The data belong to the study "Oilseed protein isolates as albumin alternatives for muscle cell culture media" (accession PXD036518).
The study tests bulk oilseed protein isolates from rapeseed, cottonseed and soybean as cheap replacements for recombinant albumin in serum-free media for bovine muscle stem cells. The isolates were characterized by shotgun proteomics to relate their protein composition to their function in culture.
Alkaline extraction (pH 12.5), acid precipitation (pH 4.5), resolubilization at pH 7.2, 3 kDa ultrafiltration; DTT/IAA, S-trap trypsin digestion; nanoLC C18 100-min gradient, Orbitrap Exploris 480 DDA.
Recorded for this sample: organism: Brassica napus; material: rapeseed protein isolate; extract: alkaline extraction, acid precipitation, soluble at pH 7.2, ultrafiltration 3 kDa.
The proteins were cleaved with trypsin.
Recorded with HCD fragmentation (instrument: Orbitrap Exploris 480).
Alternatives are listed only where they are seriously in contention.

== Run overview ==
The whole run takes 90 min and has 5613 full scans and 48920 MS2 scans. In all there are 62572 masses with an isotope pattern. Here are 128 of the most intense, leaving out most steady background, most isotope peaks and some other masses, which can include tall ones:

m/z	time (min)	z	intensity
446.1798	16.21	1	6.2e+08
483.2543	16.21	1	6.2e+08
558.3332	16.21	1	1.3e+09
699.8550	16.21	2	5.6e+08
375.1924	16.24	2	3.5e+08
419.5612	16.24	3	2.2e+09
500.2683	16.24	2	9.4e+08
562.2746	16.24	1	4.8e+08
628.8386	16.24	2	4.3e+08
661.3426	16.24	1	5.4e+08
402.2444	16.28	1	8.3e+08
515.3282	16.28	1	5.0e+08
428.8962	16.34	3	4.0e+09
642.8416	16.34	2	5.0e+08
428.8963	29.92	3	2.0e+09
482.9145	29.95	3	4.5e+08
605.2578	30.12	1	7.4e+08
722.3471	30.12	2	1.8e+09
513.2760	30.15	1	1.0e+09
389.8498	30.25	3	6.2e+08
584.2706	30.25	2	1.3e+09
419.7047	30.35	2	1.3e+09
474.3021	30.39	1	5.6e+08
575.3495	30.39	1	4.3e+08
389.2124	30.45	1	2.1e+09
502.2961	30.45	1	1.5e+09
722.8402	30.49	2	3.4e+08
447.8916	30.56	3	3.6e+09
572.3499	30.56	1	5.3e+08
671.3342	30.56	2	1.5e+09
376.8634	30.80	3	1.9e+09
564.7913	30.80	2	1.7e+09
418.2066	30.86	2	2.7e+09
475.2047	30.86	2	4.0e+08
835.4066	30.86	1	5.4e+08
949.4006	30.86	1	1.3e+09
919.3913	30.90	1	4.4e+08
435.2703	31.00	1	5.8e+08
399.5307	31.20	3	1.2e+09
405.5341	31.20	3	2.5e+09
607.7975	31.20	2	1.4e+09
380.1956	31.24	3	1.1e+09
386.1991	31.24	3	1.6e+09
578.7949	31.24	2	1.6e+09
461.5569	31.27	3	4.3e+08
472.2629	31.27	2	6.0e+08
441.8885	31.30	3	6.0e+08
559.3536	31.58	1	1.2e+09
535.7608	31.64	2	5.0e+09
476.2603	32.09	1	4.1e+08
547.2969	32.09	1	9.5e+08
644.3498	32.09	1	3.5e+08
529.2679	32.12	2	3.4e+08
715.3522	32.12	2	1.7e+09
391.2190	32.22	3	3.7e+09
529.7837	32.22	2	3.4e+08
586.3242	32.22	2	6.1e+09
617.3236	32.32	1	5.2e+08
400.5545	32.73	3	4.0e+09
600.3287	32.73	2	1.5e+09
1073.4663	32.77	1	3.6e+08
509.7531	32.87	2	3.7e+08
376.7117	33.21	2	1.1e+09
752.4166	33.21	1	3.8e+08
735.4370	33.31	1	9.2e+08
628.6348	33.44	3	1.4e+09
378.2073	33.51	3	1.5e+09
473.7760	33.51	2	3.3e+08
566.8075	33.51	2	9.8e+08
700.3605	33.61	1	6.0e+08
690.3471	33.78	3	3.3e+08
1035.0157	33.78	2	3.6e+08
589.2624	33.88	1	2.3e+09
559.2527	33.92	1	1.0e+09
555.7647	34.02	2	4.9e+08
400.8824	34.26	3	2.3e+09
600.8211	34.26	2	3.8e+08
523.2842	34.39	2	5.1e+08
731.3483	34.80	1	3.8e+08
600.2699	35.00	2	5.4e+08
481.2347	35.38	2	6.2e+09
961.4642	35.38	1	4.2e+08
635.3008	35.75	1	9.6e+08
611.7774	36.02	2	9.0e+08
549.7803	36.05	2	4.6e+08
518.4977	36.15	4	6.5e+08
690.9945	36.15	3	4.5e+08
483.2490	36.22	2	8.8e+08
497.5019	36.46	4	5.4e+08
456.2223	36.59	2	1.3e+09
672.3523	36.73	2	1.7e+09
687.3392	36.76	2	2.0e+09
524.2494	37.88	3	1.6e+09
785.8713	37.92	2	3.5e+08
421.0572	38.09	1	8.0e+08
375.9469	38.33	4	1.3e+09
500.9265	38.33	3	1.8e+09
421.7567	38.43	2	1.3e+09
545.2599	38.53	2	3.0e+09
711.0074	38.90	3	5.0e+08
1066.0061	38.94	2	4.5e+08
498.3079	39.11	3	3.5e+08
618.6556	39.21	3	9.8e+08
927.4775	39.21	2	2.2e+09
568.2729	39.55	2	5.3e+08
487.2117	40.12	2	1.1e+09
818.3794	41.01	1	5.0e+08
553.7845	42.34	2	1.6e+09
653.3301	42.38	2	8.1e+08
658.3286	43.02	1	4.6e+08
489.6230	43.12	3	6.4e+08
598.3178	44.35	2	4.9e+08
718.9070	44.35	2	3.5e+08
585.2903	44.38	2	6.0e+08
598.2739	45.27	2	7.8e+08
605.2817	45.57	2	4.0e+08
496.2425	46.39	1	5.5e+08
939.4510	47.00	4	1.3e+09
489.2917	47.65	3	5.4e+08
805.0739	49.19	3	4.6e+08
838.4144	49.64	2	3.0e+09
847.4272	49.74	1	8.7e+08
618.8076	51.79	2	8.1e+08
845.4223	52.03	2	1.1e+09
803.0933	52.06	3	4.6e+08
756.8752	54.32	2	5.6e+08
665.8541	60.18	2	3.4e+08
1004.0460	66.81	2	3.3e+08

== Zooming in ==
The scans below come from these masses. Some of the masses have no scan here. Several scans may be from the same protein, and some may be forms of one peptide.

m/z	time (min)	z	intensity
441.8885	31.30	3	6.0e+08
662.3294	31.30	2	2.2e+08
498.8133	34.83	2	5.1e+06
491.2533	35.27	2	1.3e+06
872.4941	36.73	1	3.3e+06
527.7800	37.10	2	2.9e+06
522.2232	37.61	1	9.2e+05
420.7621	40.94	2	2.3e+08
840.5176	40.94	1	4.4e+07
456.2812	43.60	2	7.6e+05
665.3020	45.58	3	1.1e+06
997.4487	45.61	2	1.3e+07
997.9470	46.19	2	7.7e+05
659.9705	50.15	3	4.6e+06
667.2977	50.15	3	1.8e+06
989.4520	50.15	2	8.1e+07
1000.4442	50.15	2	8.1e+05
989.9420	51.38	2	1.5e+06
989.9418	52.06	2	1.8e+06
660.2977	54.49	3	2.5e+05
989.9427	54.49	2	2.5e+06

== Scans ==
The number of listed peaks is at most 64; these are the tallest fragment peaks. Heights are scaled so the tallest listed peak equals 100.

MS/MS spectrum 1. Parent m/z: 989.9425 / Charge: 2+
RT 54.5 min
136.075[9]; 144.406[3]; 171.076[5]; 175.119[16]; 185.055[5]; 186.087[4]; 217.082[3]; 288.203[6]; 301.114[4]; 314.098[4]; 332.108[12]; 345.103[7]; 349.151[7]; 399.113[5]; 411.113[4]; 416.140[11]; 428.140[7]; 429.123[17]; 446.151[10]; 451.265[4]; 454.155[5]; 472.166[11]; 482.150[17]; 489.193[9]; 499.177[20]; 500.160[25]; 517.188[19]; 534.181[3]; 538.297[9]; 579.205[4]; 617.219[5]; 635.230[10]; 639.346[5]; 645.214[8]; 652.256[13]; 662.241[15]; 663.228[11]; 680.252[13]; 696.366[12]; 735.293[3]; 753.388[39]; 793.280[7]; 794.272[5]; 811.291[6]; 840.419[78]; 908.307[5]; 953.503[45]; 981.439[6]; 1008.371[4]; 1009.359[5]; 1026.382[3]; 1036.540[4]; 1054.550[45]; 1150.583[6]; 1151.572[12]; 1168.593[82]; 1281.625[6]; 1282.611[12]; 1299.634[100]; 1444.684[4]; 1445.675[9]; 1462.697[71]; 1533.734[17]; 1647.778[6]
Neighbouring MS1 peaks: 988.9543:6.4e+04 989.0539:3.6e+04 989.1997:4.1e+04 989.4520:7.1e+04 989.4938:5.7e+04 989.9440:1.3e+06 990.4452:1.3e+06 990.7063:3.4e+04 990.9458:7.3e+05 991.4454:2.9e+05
Best hit: TN[Deamidated]DNAYMNTLSGGTSYLR [high, 98%]
Protein: 11S globulin (BnaC08g43570D, A0A078FAN5)
Ions assigned: 175.119 -> y1; 288.203 -> y2; 451.265 -> y3; 538.297 -> y4; 639.346 -> y5; 696.366 -> y6; 753.388 -> y7; 840.419 -> y8; 953.503 -> y9; 1054.550 -> y10; 1168.593 -> y11; 1299.634 -> y12; 1462.697 -> y13; 1533.734 -> y14; 1647.778 -> y15; 217.082 -> b2; 332.108 -> b3; 446.151 -> b4; 517.188 -> b5; 680.252 -> b6; 811.291 -> b7; 1026.382 -> b9; 1036.540 -> y10-H2O; 1150.583 -> y11-H2O; 1151.572 -> y11-NH3; 1281.625 -> y12-H2O; 1282.611 -> y12-NH3; 1444.684 -> y13-H2O; 1445.675 -> y13-NH3; 314.098 -> b3-H2O; 428.140 -> b4-H2O; 429.123 -> b4-NH3; 499.177 -> b5-H2O; 500.160 -> b5-NH3; 662.241 -> b6-H2O; 663.228 -> b6-NH3; 793.280 -> b7-H2O; 794.272 -> b7-NH3; 908.307 -> b8-NH3; 1008.371 -> b9-H2O; 1009.359 -> b9-NH3; 489.193 -> a5; 652.256 -> a6; 186.087 -> int NA; 301.114 -> int DNA; 345.103 -> int N[Deamidated]DN; 349.151 -> int NAY; 416.140 -> int N[Deamidated]DNA; 136.075 -> imm Y

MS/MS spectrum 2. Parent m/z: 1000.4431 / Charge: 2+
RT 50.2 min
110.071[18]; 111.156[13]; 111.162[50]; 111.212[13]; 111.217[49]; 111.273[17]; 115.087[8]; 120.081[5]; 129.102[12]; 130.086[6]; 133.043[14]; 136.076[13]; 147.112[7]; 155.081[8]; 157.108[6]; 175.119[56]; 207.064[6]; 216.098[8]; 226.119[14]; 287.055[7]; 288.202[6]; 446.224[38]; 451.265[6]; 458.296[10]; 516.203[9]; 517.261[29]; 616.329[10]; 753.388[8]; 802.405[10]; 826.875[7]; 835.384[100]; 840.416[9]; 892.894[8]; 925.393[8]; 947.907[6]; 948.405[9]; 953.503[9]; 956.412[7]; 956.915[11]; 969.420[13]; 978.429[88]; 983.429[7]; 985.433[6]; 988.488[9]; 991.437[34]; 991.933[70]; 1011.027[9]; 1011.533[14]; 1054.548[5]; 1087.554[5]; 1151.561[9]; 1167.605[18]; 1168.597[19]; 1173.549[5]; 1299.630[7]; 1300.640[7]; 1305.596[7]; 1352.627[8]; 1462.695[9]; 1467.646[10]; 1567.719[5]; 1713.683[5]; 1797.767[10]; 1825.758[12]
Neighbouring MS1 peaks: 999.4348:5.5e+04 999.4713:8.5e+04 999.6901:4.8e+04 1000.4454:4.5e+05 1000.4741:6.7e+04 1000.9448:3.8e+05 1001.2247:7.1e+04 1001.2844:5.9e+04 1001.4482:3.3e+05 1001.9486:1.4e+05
Relative to scan 1, the neutral mass is about 21.00 Da heavier. Recurring here: scan 1's y3, y7, y8, y9, y10, y11, y12 and y13.
Best hit: TNDNAYMNTLSGGTSYLR with a sodium ion in place of a proton (+21.982 Da) (unlocalised) [fairly high, 90%]
Protein: 11S globulin (BnaC08g43570D, A0A078FAN5)
Ions assigned: 175.119 -> y1; 288.202 -> y2; 451.265 -> y3; 753.388 -> y7; 840.416 -> y8; 953.503 -> y9; 1054.548 -> y10; 1168.597 -> y11; 1299.630 -> y12; 1462.695 -> y13; 892.894 -> y16++; 216.098 -> b2; 1825.758 -> b17; 157.108 -> y1-H2O; 1151.561 -> y11-NH3; 1797.767 -> a17; 991.437 -> precursor-H2O++; 991.933 -> precursor-NH3++; 136.076 -> imm Y; 1300.640 -> y12 13C

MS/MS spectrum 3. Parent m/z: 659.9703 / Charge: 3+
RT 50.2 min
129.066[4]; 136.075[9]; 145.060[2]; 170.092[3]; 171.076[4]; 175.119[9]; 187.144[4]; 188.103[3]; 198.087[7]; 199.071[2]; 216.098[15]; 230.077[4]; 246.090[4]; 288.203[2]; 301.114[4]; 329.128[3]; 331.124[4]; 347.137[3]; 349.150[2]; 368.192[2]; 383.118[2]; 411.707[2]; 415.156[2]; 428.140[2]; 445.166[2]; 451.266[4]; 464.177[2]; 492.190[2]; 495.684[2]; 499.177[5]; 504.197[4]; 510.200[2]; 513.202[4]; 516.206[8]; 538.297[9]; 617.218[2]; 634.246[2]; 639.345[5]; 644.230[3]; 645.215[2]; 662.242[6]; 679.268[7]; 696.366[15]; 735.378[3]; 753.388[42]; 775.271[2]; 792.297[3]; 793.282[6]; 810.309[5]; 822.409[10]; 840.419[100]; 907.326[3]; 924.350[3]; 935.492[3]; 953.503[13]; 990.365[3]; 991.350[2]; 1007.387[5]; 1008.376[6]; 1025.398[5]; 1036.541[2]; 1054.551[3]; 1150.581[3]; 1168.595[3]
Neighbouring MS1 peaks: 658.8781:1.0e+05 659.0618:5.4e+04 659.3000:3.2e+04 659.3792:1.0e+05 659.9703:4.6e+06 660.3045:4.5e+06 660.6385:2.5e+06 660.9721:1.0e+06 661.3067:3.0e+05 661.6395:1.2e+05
Against scan 1, the neutral mass is about 0.98 Da lighter. The peaks in common include scan 1's y4, y5, y6, y7, y8, y9, y10 and y11. Shifted by that mass: that scan's b2 to 216.098, b3 to 331.124, b4 to 445.166, b5 to 516.206, b6 to 679.268.
Best hit: TNDNAYMNTLSGGTSYLR [high, 99%]
Protein: 11S globulin (BnaC08g43570D, A0A078FAN5)
Ions assigned: 175.119 -> y1; 288.203 -> y2; 451.266 -> y3; 538.297 -> y4; 639.345 -> y5; 696.366 -> y6; 753.388 -> y7; 840.419 -> y8; 953.503 -> y9; 1054.551 -> y10; 1168.595 -> y11; 216.098 -> b2; 331.124 -> b3; 445.166 -> b4; 516.206 -> b5; 679.268 -> b6; 810.309 -> b7; 924.350 -> b8; 1025.398 -> b9; 735.378 -> y7-H2O; 368.192 -> y7-H2O++; 822.409 -> y8-H2O; 411.707 -> y8-H2O++; 935.492 -> y9-H2O; 1036.541 -> y10-H2O; 1150.581 -> y11-H2O; 198.087 -> b2-H2O; 199.071 -> b2-NH3; 428.140 -> b4-NH3; 499.177 -> b5-NH3; 662.242 -> b6-NH3; 792.297 -> b7-H2O; 793.282 -> b7-NH3; 907.326 -> b8-NH3; 1007.387 -> b9-H2O; 1008.376 -> b9-NH3; 188.103 -> a2; 145.060 -> int SG; 230.077 -> int ND; 246.090 -> int MN; 301.114 -> int DNA; 329.128 -> int MNT-H2O; 347.137 -> int MNT; 349.150 -> int NAY; 415.156 -> int NDNA; 464.177 -> int DNAY; 510.200 -> int YMNT; 136.075 -> imm Y

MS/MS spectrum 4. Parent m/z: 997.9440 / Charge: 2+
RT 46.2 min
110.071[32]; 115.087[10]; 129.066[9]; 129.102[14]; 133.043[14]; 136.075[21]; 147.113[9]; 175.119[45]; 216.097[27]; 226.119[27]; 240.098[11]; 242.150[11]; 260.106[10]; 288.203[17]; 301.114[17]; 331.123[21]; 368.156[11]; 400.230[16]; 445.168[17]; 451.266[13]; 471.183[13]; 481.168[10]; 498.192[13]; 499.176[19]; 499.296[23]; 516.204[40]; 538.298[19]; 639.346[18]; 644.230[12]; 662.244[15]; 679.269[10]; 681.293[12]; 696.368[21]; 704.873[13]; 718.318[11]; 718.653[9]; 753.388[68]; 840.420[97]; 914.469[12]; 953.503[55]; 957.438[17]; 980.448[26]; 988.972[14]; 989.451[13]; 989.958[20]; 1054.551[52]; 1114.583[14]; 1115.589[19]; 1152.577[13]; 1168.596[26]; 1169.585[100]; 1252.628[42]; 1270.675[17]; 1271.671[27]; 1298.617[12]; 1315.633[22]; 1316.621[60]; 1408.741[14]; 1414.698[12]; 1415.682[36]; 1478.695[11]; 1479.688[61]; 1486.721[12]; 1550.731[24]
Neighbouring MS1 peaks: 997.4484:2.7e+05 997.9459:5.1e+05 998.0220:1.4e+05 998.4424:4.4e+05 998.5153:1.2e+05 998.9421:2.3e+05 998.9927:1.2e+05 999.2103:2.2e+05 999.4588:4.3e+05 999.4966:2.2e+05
Compared with scan 1, the neutral mass is about 16.00 Da heavier. Shared peaks include scan 1's y3, y4, y5, y6, y7, y8, y9 and y10.
Best hit: TNDNAYM[Oxidation]N[Deamidated]TLSGGTSYLR [fairly high, 95%]
Protein: 11S globulin (BnaC08g43570D, A0A078FAN5)
Ions assigned: 175.119 -> y1; 288.203 -> y2; 451.266 -> y3; 538.298 -> y4; 639.346 -> y5; 696.368 -> y6; 753.388 -> y7; 840.420 -> y8; 953.503 -> y9; 1054.551 -> y10; 1169.585 -> y11; 1316.621 -> y12; 1479.688 -> y13; 216.097 -> b2; 331.123 -> b3; 445.168 -> b4; 516.204 -> b5; 679.269 -> b6; 1415.682 -> y13-CH4SO; 1486.721 -> y14-CH4SO; 498.192 -> b5-H2O; 499.176 -> b5-NH3; 662.244 -> b6-NH3; 301.114 -> int DNA; 136.075 -> imm Y

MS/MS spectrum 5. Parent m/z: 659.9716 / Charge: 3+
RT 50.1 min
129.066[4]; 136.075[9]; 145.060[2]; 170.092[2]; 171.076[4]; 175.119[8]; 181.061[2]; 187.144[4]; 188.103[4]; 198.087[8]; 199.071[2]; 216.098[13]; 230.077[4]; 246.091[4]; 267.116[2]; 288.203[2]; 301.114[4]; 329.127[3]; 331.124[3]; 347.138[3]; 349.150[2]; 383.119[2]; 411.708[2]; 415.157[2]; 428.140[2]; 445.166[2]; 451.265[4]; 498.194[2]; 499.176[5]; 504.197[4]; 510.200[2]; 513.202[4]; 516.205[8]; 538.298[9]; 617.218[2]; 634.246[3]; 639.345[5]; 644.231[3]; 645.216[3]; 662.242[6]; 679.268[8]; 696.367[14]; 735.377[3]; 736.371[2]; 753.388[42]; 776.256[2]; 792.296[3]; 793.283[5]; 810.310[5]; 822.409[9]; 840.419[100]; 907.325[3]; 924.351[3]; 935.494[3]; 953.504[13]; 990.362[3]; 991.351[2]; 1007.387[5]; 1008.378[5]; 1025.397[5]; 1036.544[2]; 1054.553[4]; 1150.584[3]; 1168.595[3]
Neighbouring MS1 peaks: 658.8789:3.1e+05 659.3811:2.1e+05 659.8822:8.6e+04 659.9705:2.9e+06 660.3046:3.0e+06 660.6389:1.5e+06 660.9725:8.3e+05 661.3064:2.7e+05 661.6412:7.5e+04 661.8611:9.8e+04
The same precursor as scan 3 and at about the same time. Recurring here: that scan's y4, y5, y6, y7, y8, y9, y10 and y11.
Best hit: TNDNAYMNTLSGGTSYLR [high, 99%]
Protein: 11S globulin (BnaC08g43570D, A0A078FAN5)
Ions assigned: 175.119 -> y1; 288.203 -> y2; 451.265 -> y3; 538.298 -> y4; 639.345 -> y5; 696.367 -> y6; 753.388 -> y7; 840.419 -> y8; 953.504 -> y9; 1054.553 -> y10; 1168.595 -> y11; 216.098 -> b2; 331.124 -> b3; 445.166 -> b4; 516.205 -> b5; 679.268 -> b6; 810.310 -> b7; 924.351 -> b8; 1025.397 -> b9; 735.377 -> y7-H2O; 822.409 -> y8-H2O; 411.708 -> y8-H2O++; 935.494 -> y9-H2O; 1036.544 -> y10-H2O; 1150.584 -> y11-H2O; 198.087 -> b2-H2O; 199.071 -> b2-NH3; 428.140 -> b4-NH3; 498.194 -> b5-H2O; 499.176 -> b5-NH3; 662.242 -> b6-NH3; 792.296 -> b7-H2O; 793.283 -> b7-NH3; 907.325 -> b8-NH3; 1007.387 -> b9-H2O; 1008.378 -> b9-NH3; 188.103 -> a2; 145.060 -> int SG; 230.077 -> int ND; 246.091 -> int MN; 301.114 -> int DNA; 329.127 -> int MNT-H2O; 347.138 -> int MNT; 349.150 -> int NAY; 415.157 -> int NDNA; 510.200 -> int YMNT; 136.075 -> imm Y

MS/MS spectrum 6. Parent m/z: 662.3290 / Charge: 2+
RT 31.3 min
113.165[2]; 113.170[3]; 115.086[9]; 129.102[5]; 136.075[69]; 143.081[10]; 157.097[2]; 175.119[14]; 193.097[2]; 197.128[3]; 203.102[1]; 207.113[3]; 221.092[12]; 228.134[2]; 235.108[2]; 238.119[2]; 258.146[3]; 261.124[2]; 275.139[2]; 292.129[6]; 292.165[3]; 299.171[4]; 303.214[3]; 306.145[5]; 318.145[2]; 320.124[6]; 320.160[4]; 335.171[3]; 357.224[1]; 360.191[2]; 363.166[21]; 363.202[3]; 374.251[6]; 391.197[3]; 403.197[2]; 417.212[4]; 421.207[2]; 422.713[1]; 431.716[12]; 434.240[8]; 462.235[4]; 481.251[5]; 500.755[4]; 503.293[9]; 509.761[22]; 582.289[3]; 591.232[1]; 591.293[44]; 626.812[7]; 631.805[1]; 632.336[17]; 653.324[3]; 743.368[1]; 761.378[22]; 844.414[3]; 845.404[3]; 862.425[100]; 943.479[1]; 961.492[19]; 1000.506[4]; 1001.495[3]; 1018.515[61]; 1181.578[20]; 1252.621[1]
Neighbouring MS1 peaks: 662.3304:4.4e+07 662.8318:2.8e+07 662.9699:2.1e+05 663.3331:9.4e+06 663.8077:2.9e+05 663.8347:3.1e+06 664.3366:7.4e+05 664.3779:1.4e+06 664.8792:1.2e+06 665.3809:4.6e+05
Best hit: AAYGVTEEEAKR [high, 99%]
Protein: 11S globulin (BnaC08g43570D, A0A078FAN5)
Ions assigned: 175.119 -> y1; 303.214 -> y2; 374.251 -> y3; 503.293 -> y4; 632.336 -> y5; 761.378 -> y6; 862.425 -> y7; 431.716 -> y7++; 961.492 -> y8; 481.251 -> y8++; 1018.515 -> y9; 509.761 -> y9++; 1181.578 -> y10; 591.293 -> y10++; 1252.621 -> y11; 626.812 -> y11++; 143.081 -> b2; 306.145 -> b3; 363.166 -> b4; 462.235 -> b5; 357.224 -> y3-NH3; 743.368 -> y6-H2O; 844.414 -> y7-H2O; 845.404 -> y7-NH3; 422.713 -> y7-H2O++; 943.479 -> y8-H2O; 1000.506 -> y9-H2O; 1001.495 -> y9-NH3; 500.755 -> y9-H2O++; 582.289 -> y10-H2O++; 115.086 -> a2; 335.171 -> a4; 434.240 -> a5; 653.324 -> precursor-H2O++; 129.102 -> int GV-CO; 157.097 -> int GV; 193.097 -> int YG-CO; 207.113 -> int AY-CO; 221.092 -> int YG; 235.108 -> int AY; 258.146 -> int GVT; 292.129 -> int AYG; 320.160 -> int YGV; 391.197 -> int AYGV; 421.207 -> int YGVT; 136.075 -> imm Y

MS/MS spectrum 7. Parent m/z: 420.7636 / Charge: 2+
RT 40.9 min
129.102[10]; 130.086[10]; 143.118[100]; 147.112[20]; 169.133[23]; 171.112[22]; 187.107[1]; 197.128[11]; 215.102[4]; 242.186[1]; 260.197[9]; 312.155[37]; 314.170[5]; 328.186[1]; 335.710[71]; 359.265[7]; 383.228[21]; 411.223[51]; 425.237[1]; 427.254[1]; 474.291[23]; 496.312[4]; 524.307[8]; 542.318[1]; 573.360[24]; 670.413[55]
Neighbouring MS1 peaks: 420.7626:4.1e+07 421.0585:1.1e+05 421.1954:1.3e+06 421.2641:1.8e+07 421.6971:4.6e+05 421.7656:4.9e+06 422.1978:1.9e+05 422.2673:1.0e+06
Best hit: AVPVDVIK [high, 99%]
Protein: 11S globulin (BnaC08g43570D, A0A078FAN5)
Ions assigned: 147.112 -> y1; 260.197 -> y2; 359.265 -> y3; 474.291 -> y4; 573.360 -> y5; 670.413 -> y6; 335.710 -> y6++; 171.112 -> b2; 129.102 -> y1-H2O; 130.086 -> y1-NH3; 242.186 -> y2-H2O; 143.118 -> a2; 169.133 -> int VP-CO; 187.107 -> int VD-CO; 197.128 -> int VP; 215.102 -> int VD; 312.155 -> int PVD; 314.170 -> int VDV; 328.186 -> int DVI; 411.223 -> int VPVD; 427.254 -> int VDVI; 524.307 -> int PVDVI

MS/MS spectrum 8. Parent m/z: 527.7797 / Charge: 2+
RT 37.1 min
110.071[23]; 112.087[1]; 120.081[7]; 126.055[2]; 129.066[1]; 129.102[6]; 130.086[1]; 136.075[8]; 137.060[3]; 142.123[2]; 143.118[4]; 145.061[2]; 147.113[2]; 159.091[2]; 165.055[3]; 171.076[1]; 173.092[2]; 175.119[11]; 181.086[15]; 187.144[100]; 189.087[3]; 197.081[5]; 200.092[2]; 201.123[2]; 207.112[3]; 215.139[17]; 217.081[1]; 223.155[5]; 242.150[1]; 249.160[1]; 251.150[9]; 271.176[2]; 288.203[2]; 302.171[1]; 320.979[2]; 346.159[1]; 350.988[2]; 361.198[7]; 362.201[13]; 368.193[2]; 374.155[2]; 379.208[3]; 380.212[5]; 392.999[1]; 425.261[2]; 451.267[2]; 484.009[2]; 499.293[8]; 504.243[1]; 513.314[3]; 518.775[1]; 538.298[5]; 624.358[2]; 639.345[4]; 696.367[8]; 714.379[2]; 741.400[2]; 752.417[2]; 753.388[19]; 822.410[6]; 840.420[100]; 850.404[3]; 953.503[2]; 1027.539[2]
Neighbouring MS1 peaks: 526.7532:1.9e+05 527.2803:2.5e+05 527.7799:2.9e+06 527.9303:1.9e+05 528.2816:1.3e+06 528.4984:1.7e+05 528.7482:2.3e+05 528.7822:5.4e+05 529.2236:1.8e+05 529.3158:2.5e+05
Relative to scan 3, the neutral mass is about 923.34 Da lighter. Recurring here: scan 3's y2, y3, y4, y5, y6, y7, y8 and y9.
Best hit: TLSGGTSYLR [high, 99%]
Protein: 11S globulin (BnaC08g43570D, A0A078FAN5)
Ions assigned: 175.119 -> y1; 288.203 -> y2; 451.267 -> y3; 538.298 -> y4; 639.345 -> y5; 696.367 -> y6; 753.388 -> y7; 840.420 -> y8; 953.503 -> y9; 215.139 -> b2; 302.171 -> b3; 271.176 -> y2-NH3; 368.193 -> y7-H2O++; 822.410 -> y8-H2O; 187.144 -> a2; 518.775 -> precursor-H2O++; 145.061 -> int SG; 171.076 -> int TS-H2O; 189.087 -> int TS; 201.123 -> int LS; 112.087 -> imm R-NH3; 136.075 -> imm Y

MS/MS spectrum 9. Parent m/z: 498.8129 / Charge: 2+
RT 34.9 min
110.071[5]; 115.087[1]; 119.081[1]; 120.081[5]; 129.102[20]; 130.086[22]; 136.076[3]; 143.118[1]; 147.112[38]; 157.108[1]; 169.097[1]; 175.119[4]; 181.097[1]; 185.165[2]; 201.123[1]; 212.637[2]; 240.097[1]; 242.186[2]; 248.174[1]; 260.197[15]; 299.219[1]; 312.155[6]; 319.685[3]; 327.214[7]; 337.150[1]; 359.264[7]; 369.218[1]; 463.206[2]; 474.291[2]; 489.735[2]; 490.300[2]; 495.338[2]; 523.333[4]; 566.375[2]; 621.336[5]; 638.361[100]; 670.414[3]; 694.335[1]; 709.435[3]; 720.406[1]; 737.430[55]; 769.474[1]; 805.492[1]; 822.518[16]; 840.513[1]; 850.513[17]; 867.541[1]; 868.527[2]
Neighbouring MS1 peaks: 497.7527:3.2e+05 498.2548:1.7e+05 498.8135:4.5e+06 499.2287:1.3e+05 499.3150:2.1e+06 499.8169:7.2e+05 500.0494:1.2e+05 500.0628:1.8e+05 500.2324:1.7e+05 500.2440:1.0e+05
Compared with scan 7, this peptide measures about 156.10 Da heavier. Shared peaks include that scan's y1, y2, y3, y4 and y6. Shifted by that mass: that scan's b2 to 327.214 (b3 here).
Best hit: RAVPVDVIK [high, 99%]
Protein: 11S globulin (BnaC08g43570D, A0A078FAN5)
Ions assigned: 147.112 -> y1; 260.197 -> y2; 359.264 -> y3; 474.291 -> y4; 670.414 -> y6; 769.474 -> y7; 840.513 -> y8; 327.214 -> b3; 212.637 -> b4++; 523.333 -> b5; 638.361 -> b6; 319.685 -> b6++; 737.430 -> b7; 369.218 -> b7++; 850.513 -> b8; 129.102 -> y1-H2O; 130.086 -> y1-NH3; 242.186 -> y2-H2O; 621.336 -> b6-NH3; 720.406 -> b7-NH3; 299.219 -> a3; 495.338 -> a5; 709.435 -> a7; 822.518 -> a8; 490.300 -> precursor-NH3++; 312.155 -> int PVD

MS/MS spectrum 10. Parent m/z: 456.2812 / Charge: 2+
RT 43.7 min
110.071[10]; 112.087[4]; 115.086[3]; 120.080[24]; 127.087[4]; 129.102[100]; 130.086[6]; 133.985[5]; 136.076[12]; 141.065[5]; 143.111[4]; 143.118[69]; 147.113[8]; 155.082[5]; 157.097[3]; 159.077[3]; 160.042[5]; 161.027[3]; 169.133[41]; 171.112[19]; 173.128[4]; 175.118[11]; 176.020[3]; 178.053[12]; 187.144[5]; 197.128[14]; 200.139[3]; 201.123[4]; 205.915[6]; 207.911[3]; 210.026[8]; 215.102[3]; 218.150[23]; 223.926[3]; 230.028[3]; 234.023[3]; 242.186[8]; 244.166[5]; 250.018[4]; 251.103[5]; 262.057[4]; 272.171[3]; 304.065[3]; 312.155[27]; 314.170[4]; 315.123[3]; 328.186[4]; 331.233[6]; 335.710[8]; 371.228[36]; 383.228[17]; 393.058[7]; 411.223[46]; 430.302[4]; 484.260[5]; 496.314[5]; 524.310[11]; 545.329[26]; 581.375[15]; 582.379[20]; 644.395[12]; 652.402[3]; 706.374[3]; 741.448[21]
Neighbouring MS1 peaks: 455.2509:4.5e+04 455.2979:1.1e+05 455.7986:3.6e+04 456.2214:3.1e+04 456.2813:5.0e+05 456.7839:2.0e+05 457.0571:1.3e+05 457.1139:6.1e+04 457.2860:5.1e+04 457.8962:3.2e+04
Against scan 7, this peptide measures about 71.04 Da heavier. Shared peaks include that scan's b2. Shifted by that mass: scan 7's y1 to 218.150 (y2 here), y2 to 331.233 (y3 here), y3 to 430.302 (y4 here), y4 to 545.329 (y5 here), y5 to 644.395 (y6 here).
Best hit: AVPVDVIKA [high, 99%]
Protein: 11S globulin (BnaC08g43570D, A0A078FAN5)
Ions assigned: 218.150 -> y2; 331.233 -> y3; 430.302 -> y4; 545.329 -> y5; 644.395 -> y6; 741.448 -> y7; 371.228 -> y7++; 171.112 -> b2; 200.139 -> y2-H2O; 201.123 -> y2-NH3; 143.118 -> a2; 312.155 -> int PVD; 314.170 -> int VDV; 328.186 -> int DVI; 411.223 -> int VPVD; 524.310 -> int PVDVI; 652.402 -> int PVDVIK

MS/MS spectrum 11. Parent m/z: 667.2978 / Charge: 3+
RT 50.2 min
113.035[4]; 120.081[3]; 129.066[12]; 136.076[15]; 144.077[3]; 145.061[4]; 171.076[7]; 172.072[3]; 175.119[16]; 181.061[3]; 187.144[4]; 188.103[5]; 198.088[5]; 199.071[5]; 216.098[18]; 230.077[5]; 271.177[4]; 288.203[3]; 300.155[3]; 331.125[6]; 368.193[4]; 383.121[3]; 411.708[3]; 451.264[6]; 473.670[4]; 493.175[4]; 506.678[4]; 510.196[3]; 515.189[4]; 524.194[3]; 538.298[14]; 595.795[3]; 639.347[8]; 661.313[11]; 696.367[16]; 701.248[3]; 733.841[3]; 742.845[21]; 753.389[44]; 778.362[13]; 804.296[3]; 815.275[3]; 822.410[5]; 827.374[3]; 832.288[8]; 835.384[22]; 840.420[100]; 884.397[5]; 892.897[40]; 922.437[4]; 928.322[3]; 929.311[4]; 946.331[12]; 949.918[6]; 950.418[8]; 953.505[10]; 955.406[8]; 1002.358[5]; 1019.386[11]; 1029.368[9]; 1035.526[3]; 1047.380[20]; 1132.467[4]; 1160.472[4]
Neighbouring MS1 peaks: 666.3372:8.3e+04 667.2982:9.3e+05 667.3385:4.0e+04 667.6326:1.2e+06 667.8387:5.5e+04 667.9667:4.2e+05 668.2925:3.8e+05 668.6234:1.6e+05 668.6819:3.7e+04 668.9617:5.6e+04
Same neutral mass and time as scan 2, whose b2, y2, y3, y7, y8, y9 and y16++ recur. So it is probably the same peptide, although on its own this scan gives no match.
Best hit: no confident match

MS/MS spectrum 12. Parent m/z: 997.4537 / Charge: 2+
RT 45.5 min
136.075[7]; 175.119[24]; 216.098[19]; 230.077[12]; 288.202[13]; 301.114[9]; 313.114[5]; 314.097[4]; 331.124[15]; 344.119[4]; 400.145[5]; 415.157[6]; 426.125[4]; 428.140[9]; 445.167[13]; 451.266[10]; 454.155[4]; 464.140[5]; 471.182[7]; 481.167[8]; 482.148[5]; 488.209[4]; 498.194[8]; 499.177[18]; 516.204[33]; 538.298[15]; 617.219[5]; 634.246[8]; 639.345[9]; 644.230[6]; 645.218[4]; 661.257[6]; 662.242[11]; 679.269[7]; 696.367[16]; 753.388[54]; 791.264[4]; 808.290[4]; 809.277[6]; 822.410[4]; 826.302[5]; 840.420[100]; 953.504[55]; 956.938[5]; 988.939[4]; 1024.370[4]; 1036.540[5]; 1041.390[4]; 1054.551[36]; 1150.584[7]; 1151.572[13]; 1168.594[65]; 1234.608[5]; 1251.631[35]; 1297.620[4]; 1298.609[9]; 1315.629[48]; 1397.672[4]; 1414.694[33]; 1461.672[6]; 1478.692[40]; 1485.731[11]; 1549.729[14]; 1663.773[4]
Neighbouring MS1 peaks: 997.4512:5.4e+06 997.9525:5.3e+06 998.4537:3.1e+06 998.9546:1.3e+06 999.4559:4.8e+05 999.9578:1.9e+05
Compared with scan 4, the neutral mass is about 0.98 Da lighter. Recurring here: scan 4's y3, y4, y5, y6, y7, y8, y9 and y10. Shifted by that mass: scan 4's y11 to 1168.594, y12 to 1315.629, y13 to 1478.692.
Best hit: TNDNAYM[Oxidation]NTLSGGTSYLR [high, 99%]
Protein: 11S globulin (BnaC08g43570D, A0A078FAN5)
Ions assigned: 175.119 -> y1; 288.202 -> y2; 451.266 -> y3; 538.298 -> y4; 639.345 -> y5; 696.367 -> y6; 753.388 -> y7; 840.420 -> y8; 953.504 -> y9; 1054.551 -> y10; 1168.594 -> y11; 1315.629 -> y12; 1478.692 -> y13; 1549.729 -> y14; 1663.773 -> y15; 216.098 -> b2; 331.124 -> b3; 445.167 -> b4; 516.204 -> b5; 679.269 -> b6; 826.302 -> b7; 1041.390 -> b9; 822.410 -> y8-H2O; 1036.540 -> y10-H2O; 1150.584 -> y11-H2O; 1151.572 -> y11-NH3; 1251.631 -> y12-CH4SO; 1297.620 -> y12-H2O; 1298.609 -> y12-NH3; 1414.694 -> y13-CH4SO; 1461.672 -> y13-NH3; 1485.731 -> y14-CH4SO; 313.114 -> b3-H2O; 314.097 -> b3-NH3; 428.140 -> b4-NH3; 498.194 -> b5-H2O; 499.177 -> b5-NH3; 661.257 -> b6-H2O; 662.242 -> b6-NH3; 808.290 -> b7-H2O; 809.277 -> b7-NH3; 1024.370 -> b9-NH3; 488.209 -> a5; 988.939 -> precursor-NH3++; 230.077 -> int ND; 301.114 -> int DNA; 344.119 -> int NDN; 415.157 -> int NDNA; 136.075 -> imm Y

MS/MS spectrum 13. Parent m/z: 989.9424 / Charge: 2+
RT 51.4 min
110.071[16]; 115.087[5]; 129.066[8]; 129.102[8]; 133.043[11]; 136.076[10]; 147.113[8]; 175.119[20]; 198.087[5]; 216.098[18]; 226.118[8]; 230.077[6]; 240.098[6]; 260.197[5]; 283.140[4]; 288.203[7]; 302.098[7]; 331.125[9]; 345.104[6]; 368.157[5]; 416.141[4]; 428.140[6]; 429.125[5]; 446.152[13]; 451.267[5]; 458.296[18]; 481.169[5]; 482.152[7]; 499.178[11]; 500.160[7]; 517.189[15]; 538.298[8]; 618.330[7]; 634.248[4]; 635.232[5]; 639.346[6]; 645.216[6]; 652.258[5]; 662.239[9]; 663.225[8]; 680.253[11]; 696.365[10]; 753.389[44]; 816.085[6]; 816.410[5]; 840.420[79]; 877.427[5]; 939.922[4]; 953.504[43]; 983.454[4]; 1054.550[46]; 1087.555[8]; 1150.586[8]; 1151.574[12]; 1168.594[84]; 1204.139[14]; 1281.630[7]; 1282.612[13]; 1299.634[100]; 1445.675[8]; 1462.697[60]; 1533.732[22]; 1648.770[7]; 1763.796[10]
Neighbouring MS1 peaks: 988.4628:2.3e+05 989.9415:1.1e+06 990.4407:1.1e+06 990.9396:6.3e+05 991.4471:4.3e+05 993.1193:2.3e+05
Same precursor as scan 1, but 3 min earlier. A modification may sit on another residue here, which would move the fragments between the two sites. Recurring here: that scan's y7, y8, y9, y10, y11, y12, y13 and y14.
Best hit: TNDN[Deamidated]AYMNTLSGGTSYLR [high, 98%]
Protein: 11S globulin (BnaC08g43570D, A0A078FAN5)
Ions assigned: 175.119 -> y1; 288.203 -> y2; 451.267 -> y3; 538.298 -> y4; 639.346 -> y5; 696.365 -> y6; 753.389 -> y7; 840.420 -> y8; 953.504 -> y9; 1054.550 -> y10; 1168.594 -> y11; 1299.634 -> y12; 1462.697 -> y13; 1533.732 -> y14; 1648.770 -> y15; 1763.796 -> y16; 216.098 -> b2; 331.125 -> b3; 446.152 -> b4; 517.189 -> b5; 680.253 -> b6; 1150.586 -> y11-H2O; 1151.574 -> y11-NH3; 1281.630 -> y12-H2O; 1282.612 -> y12-NH3; 1445.675 -> y13-NH3; 198.087 -> b2-H2O; 428.140 -> b4-H2O; 429.125 -> b4-NH3; 499.178 -> b5-H2O; 500.160 -> b5-NH3; 662.239 -> b6-H2O; 663.225 -> b6-NH3; 652.258 -> a6; 230.077 -> int ND; 302.098 -> int DN[Deamidated]A; 345.104 -> int NDN[Deamidated]; 416.141 -> int NDN[Deamidated]A; 136.076 -> imm Y

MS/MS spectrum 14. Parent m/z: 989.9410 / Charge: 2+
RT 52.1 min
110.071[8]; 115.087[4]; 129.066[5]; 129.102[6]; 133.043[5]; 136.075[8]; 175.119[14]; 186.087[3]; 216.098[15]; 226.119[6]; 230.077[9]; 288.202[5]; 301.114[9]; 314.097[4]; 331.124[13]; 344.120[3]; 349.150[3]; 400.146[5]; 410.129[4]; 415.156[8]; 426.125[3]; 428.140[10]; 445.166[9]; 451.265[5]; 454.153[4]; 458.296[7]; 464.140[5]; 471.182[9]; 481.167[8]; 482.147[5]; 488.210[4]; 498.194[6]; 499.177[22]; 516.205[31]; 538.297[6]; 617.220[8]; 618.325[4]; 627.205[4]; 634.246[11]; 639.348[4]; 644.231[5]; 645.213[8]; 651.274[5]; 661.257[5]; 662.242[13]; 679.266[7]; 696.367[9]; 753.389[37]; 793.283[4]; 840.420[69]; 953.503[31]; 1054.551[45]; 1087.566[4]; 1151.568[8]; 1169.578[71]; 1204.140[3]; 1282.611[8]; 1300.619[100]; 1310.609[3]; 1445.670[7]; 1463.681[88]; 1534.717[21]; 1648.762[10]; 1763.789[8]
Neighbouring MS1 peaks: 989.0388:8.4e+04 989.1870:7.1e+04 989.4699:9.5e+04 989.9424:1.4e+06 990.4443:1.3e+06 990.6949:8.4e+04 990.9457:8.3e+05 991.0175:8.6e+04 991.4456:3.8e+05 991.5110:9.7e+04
The same precursor as scan 13. A modification may sit on another residue here, which would move the fragments between the two sites. Shared peaks include that scan's y5, y6, y7, y8, y9, y10, y15 and y16.
Best hit: TNDNAYMN[Deamidated]TLSGGTSYLR [high, 99%]
Protein: 11S globulin (BnaC08g43570D, A0A078FAN5)
Ions assigned: 175.119 -> y1; 288.202 -> y2; 451.265 -> y3; 538.297 -> y4; 639.348 -> y5; 696.367 -> y6; 753.389 -> y7; 840.420 -> y8; 953.503 -> y9; 1054.551 -> y10; 1169.578 -> y11; 1300.619 -> y12; 1463.681 -> y13; 1534.717 -> y14; 1648.762 -> y15; 1763.789 -> y16; 216.098 -> b2; 331.124 -> b3; 445.166 -> b4; 516.205 -> b5; 679.266 -> b6; 1151.568 -> y11-H2O; 1282.611 -> y12-H2O; 1445.670 -> y13-H2O; 314.097 -> b3-NH3; 428.140 -> b4-NH3; 498.194 -> b5-H2O; 499.177 -> b5-NH3; 661.257 -> b6-H2O; 662.242 -> b6-NH3; 793.283 -> b7-NH3; 488.210 -> a5; 651.274 -> a6; 186.087 -> int NA; 230.077 -> int ND; 301.114 -> int DNA; 344.120 -> int NDN; 349.150 -> int NAY; 415.156 -> int NDNA; 136.075 -> imm Y

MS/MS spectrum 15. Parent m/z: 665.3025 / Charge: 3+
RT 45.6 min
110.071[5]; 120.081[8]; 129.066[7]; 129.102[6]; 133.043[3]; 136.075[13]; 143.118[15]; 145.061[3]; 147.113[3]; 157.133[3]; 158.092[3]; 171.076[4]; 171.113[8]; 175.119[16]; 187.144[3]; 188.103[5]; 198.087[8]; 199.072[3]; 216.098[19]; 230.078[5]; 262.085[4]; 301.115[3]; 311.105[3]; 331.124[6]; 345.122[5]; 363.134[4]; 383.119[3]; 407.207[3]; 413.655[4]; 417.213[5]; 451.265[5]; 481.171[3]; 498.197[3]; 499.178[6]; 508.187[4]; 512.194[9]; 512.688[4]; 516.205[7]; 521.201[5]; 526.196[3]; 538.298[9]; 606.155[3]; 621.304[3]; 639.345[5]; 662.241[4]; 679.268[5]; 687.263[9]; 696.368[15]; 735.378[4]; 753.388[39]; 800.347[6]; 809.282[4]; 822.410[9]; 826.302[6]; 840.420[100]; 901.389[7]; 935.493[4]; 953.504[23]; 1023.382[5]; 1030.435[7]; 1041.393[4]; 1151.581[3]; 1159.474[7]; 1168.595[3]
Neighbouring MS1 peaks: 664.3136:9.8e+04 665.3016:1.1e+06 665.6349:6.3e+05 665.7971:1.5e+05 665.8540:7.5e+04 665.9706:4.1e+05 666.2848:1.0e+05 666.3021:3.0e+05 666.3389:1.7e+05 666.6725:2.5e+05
The same neutral mass as scan 12, in a different charge state and at about the same time. Recurring here: scan 12's y3, y4, y5, y6, y7, y8, y9 and y11.
Best hit: TNDNAYM[Oxidation]NTLSGGTSYLR [high, 99%]
Protein: 11S globulin (BnaC08g43570D, A0A078FAN5)
Ions assigned: 175.119 -> y1; 451.265 -> y3; 538.298 -> y4; 639.345 -> y5; 696.368 -> y6; 753.388 -> y7; 840.420 -> y8; 953.504 -> y9; 1168.595 -> y11; 216.098 -> b2; 331.124 -> b3; 516.205 -> b5; 679.268 -> b6; 826.302 -> b7; 1041.393 -> b9; 158.092 -> y1-NH3; 735.378 -> y7-H2O; 822.410 -> y8-H2O; 935.493 -> y9-H2O; 198.087 -> b2-H2O; 199.072 -> b2-NH3; 498.197 -> b5-H2O; 499.178 -> b5-NH3; 662.241 -> b6-NH3; 809.282 -> b7-NH3; 1023.382 -> b9-H2O; 188.103 -> a2; 145.061 -> int SG; 230.078 -> int ND; 262.085 -> int M[Oxidation]N; 301.115 -> int DNA; 311.105 -> int YM[Oxidation]; 345.122 -> int M[Oxidation]NT-H2O; 363.134 -> int M[Oxidation]NT; 526.196 -> int YM[Oxidation]NT; 136.075 -> imm Y

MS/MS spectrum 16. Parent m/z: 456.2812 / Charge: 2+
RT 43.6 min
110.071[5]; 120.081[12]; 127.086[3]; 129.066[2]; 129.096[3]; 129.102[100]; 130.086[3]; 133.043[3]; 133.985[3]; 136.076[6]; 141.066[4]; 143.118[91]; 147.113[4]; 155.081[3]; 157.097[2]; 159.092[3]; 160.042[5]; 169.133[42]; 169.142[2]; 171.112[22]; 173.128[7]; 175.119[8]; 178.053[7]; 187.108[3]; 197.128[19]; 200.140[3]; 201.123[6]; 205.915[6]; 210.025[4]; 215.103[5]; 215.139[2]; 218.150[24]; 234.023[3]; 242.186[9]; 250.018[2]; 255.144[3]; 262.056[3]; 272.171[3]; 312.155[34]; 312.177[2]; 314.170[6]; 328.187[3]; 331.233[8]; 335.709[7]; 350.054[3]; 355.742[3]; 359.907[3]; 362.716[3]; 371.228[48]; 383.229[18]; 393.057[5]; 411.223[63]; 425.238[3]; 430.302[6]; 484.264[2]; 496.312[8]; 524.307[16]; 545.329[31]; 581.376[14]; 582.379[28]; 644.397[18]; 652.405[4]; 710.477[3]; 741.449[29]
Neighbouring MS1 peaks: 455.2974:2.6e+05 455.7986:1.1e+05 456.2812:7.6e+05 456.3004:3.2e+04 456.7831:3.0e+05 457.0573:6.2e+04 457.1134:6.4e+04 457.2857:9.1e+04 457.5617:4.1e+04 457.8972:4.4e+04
The same precursor as scan 10 and at about the same time. Recurring here: scan 10's b2, y2, y3, y4, y5, y6, y7 and y7++.
Best hit: AVPVDVIKA [high, 99%]
Protein: 11S globulin (BnaC08g43570D, A0A078FAN5)
Ions assigned: 218.150 -> y2; 331.233 -> y3; 430.302 -> y4; 545.329 -> y5; 644.397 -> y6; 741.449 -> y7; 371.228 -> y7++; 171.112 -> b2; 200.140 -> y2-H2O; 201.123 -> y2-NH3; 362.716 -> y7-NH3++; 143.118 -> a2; 312.155 -> int PVD; 314.170 -> int VDV; 328.187 -> int DVI; 411.223 -> int VPVD; 524.307 -> int PVDVI; 652.405 -> int PVDVIK

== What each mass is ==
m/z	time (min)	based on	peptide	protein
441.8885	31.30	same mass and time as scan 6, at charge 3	AAYGVTEEEAKR	11S globulin (A0A078FAN5)
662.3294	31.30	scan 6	AAYGVTEEEAKR	11S globulin (A0A078FAN5)
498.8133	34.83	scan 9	RAVPVDVIK	11S globulin (A0A078FAN5)
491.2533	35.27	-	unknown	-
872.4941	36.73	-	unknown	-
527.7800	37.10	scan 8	TLSGGTSYLR	11S globulin (A0A078FAN5)
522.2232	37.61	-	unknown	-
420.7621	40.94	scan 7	AVPVDVIK	11S globulin (A0A078FAN5)
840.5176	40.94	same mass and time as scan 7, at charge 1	AVPVDVIK	11S globulin (A0A078FAN5)
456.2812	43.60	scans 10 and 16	AVPVDVIKA	11S globulin (A0A078FAN5)
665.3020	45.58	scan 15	TNDNAYM[Oxidation]NTLSGGTSYLR	11S globulin (A0A078FAN5)
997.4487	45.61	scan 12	TNDNAYM[Oxidation]NTLSGGTSYLR	11S globulin (A0A078FAN5)
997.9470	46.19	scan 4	TNDNAYM[Oxidation]N[Deamidated]TLSGGTSYLR	11S globulin (A0A078FAN5)
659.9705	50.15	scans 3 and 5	TNDNAYMNTLSGGTSYLR	11S globulin (A0A078FAN5)
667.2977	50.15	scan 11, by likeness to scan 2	TNDNAYMNTLSGGTSYLR plus a sodium ion in place of a proton (+21.982 Da), site not determined	11S globulin (A0A078FAN5)
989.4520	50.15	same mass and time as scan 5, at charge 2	TNDNAYMNTLSGGTSYLR	11S globulin (A0A078FAN5)
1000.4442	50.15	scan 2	TNDNAYMNTLSGGTSYLR + a sodium ion in place of a proton (+21.982 Da) (site open)	11S globulin (A0A078FAN5)
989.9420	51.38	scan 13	TNDN[Deamidated]AYMNTLSGGTSYLR	11S globulin (A0A078FAN5)
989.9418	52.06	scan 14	TNDNAYMN[Deamidated]TLSGGTSYLR	11S globulin (A0A078FAN5)
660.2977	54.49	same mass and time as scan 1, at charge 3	TN[Deamidated]DNAYMNTLSGGTSYLR	11S globulin (A0A078FAN5)
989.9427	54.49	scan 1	TN[Deamidated]DNAYMNTLSGGTSYLR	11S globulin (A0A078FAN5)

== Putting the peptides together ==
- Scans 1, 2, 3, 4, 5, 6, 7, 8, 9, 10, 12, 13, 14, 15 and 16: 6 peptides of 11S globulin (BnaC08g43570D, A0A078FAN5). These scans cover residues 393-430 of its 446 residues.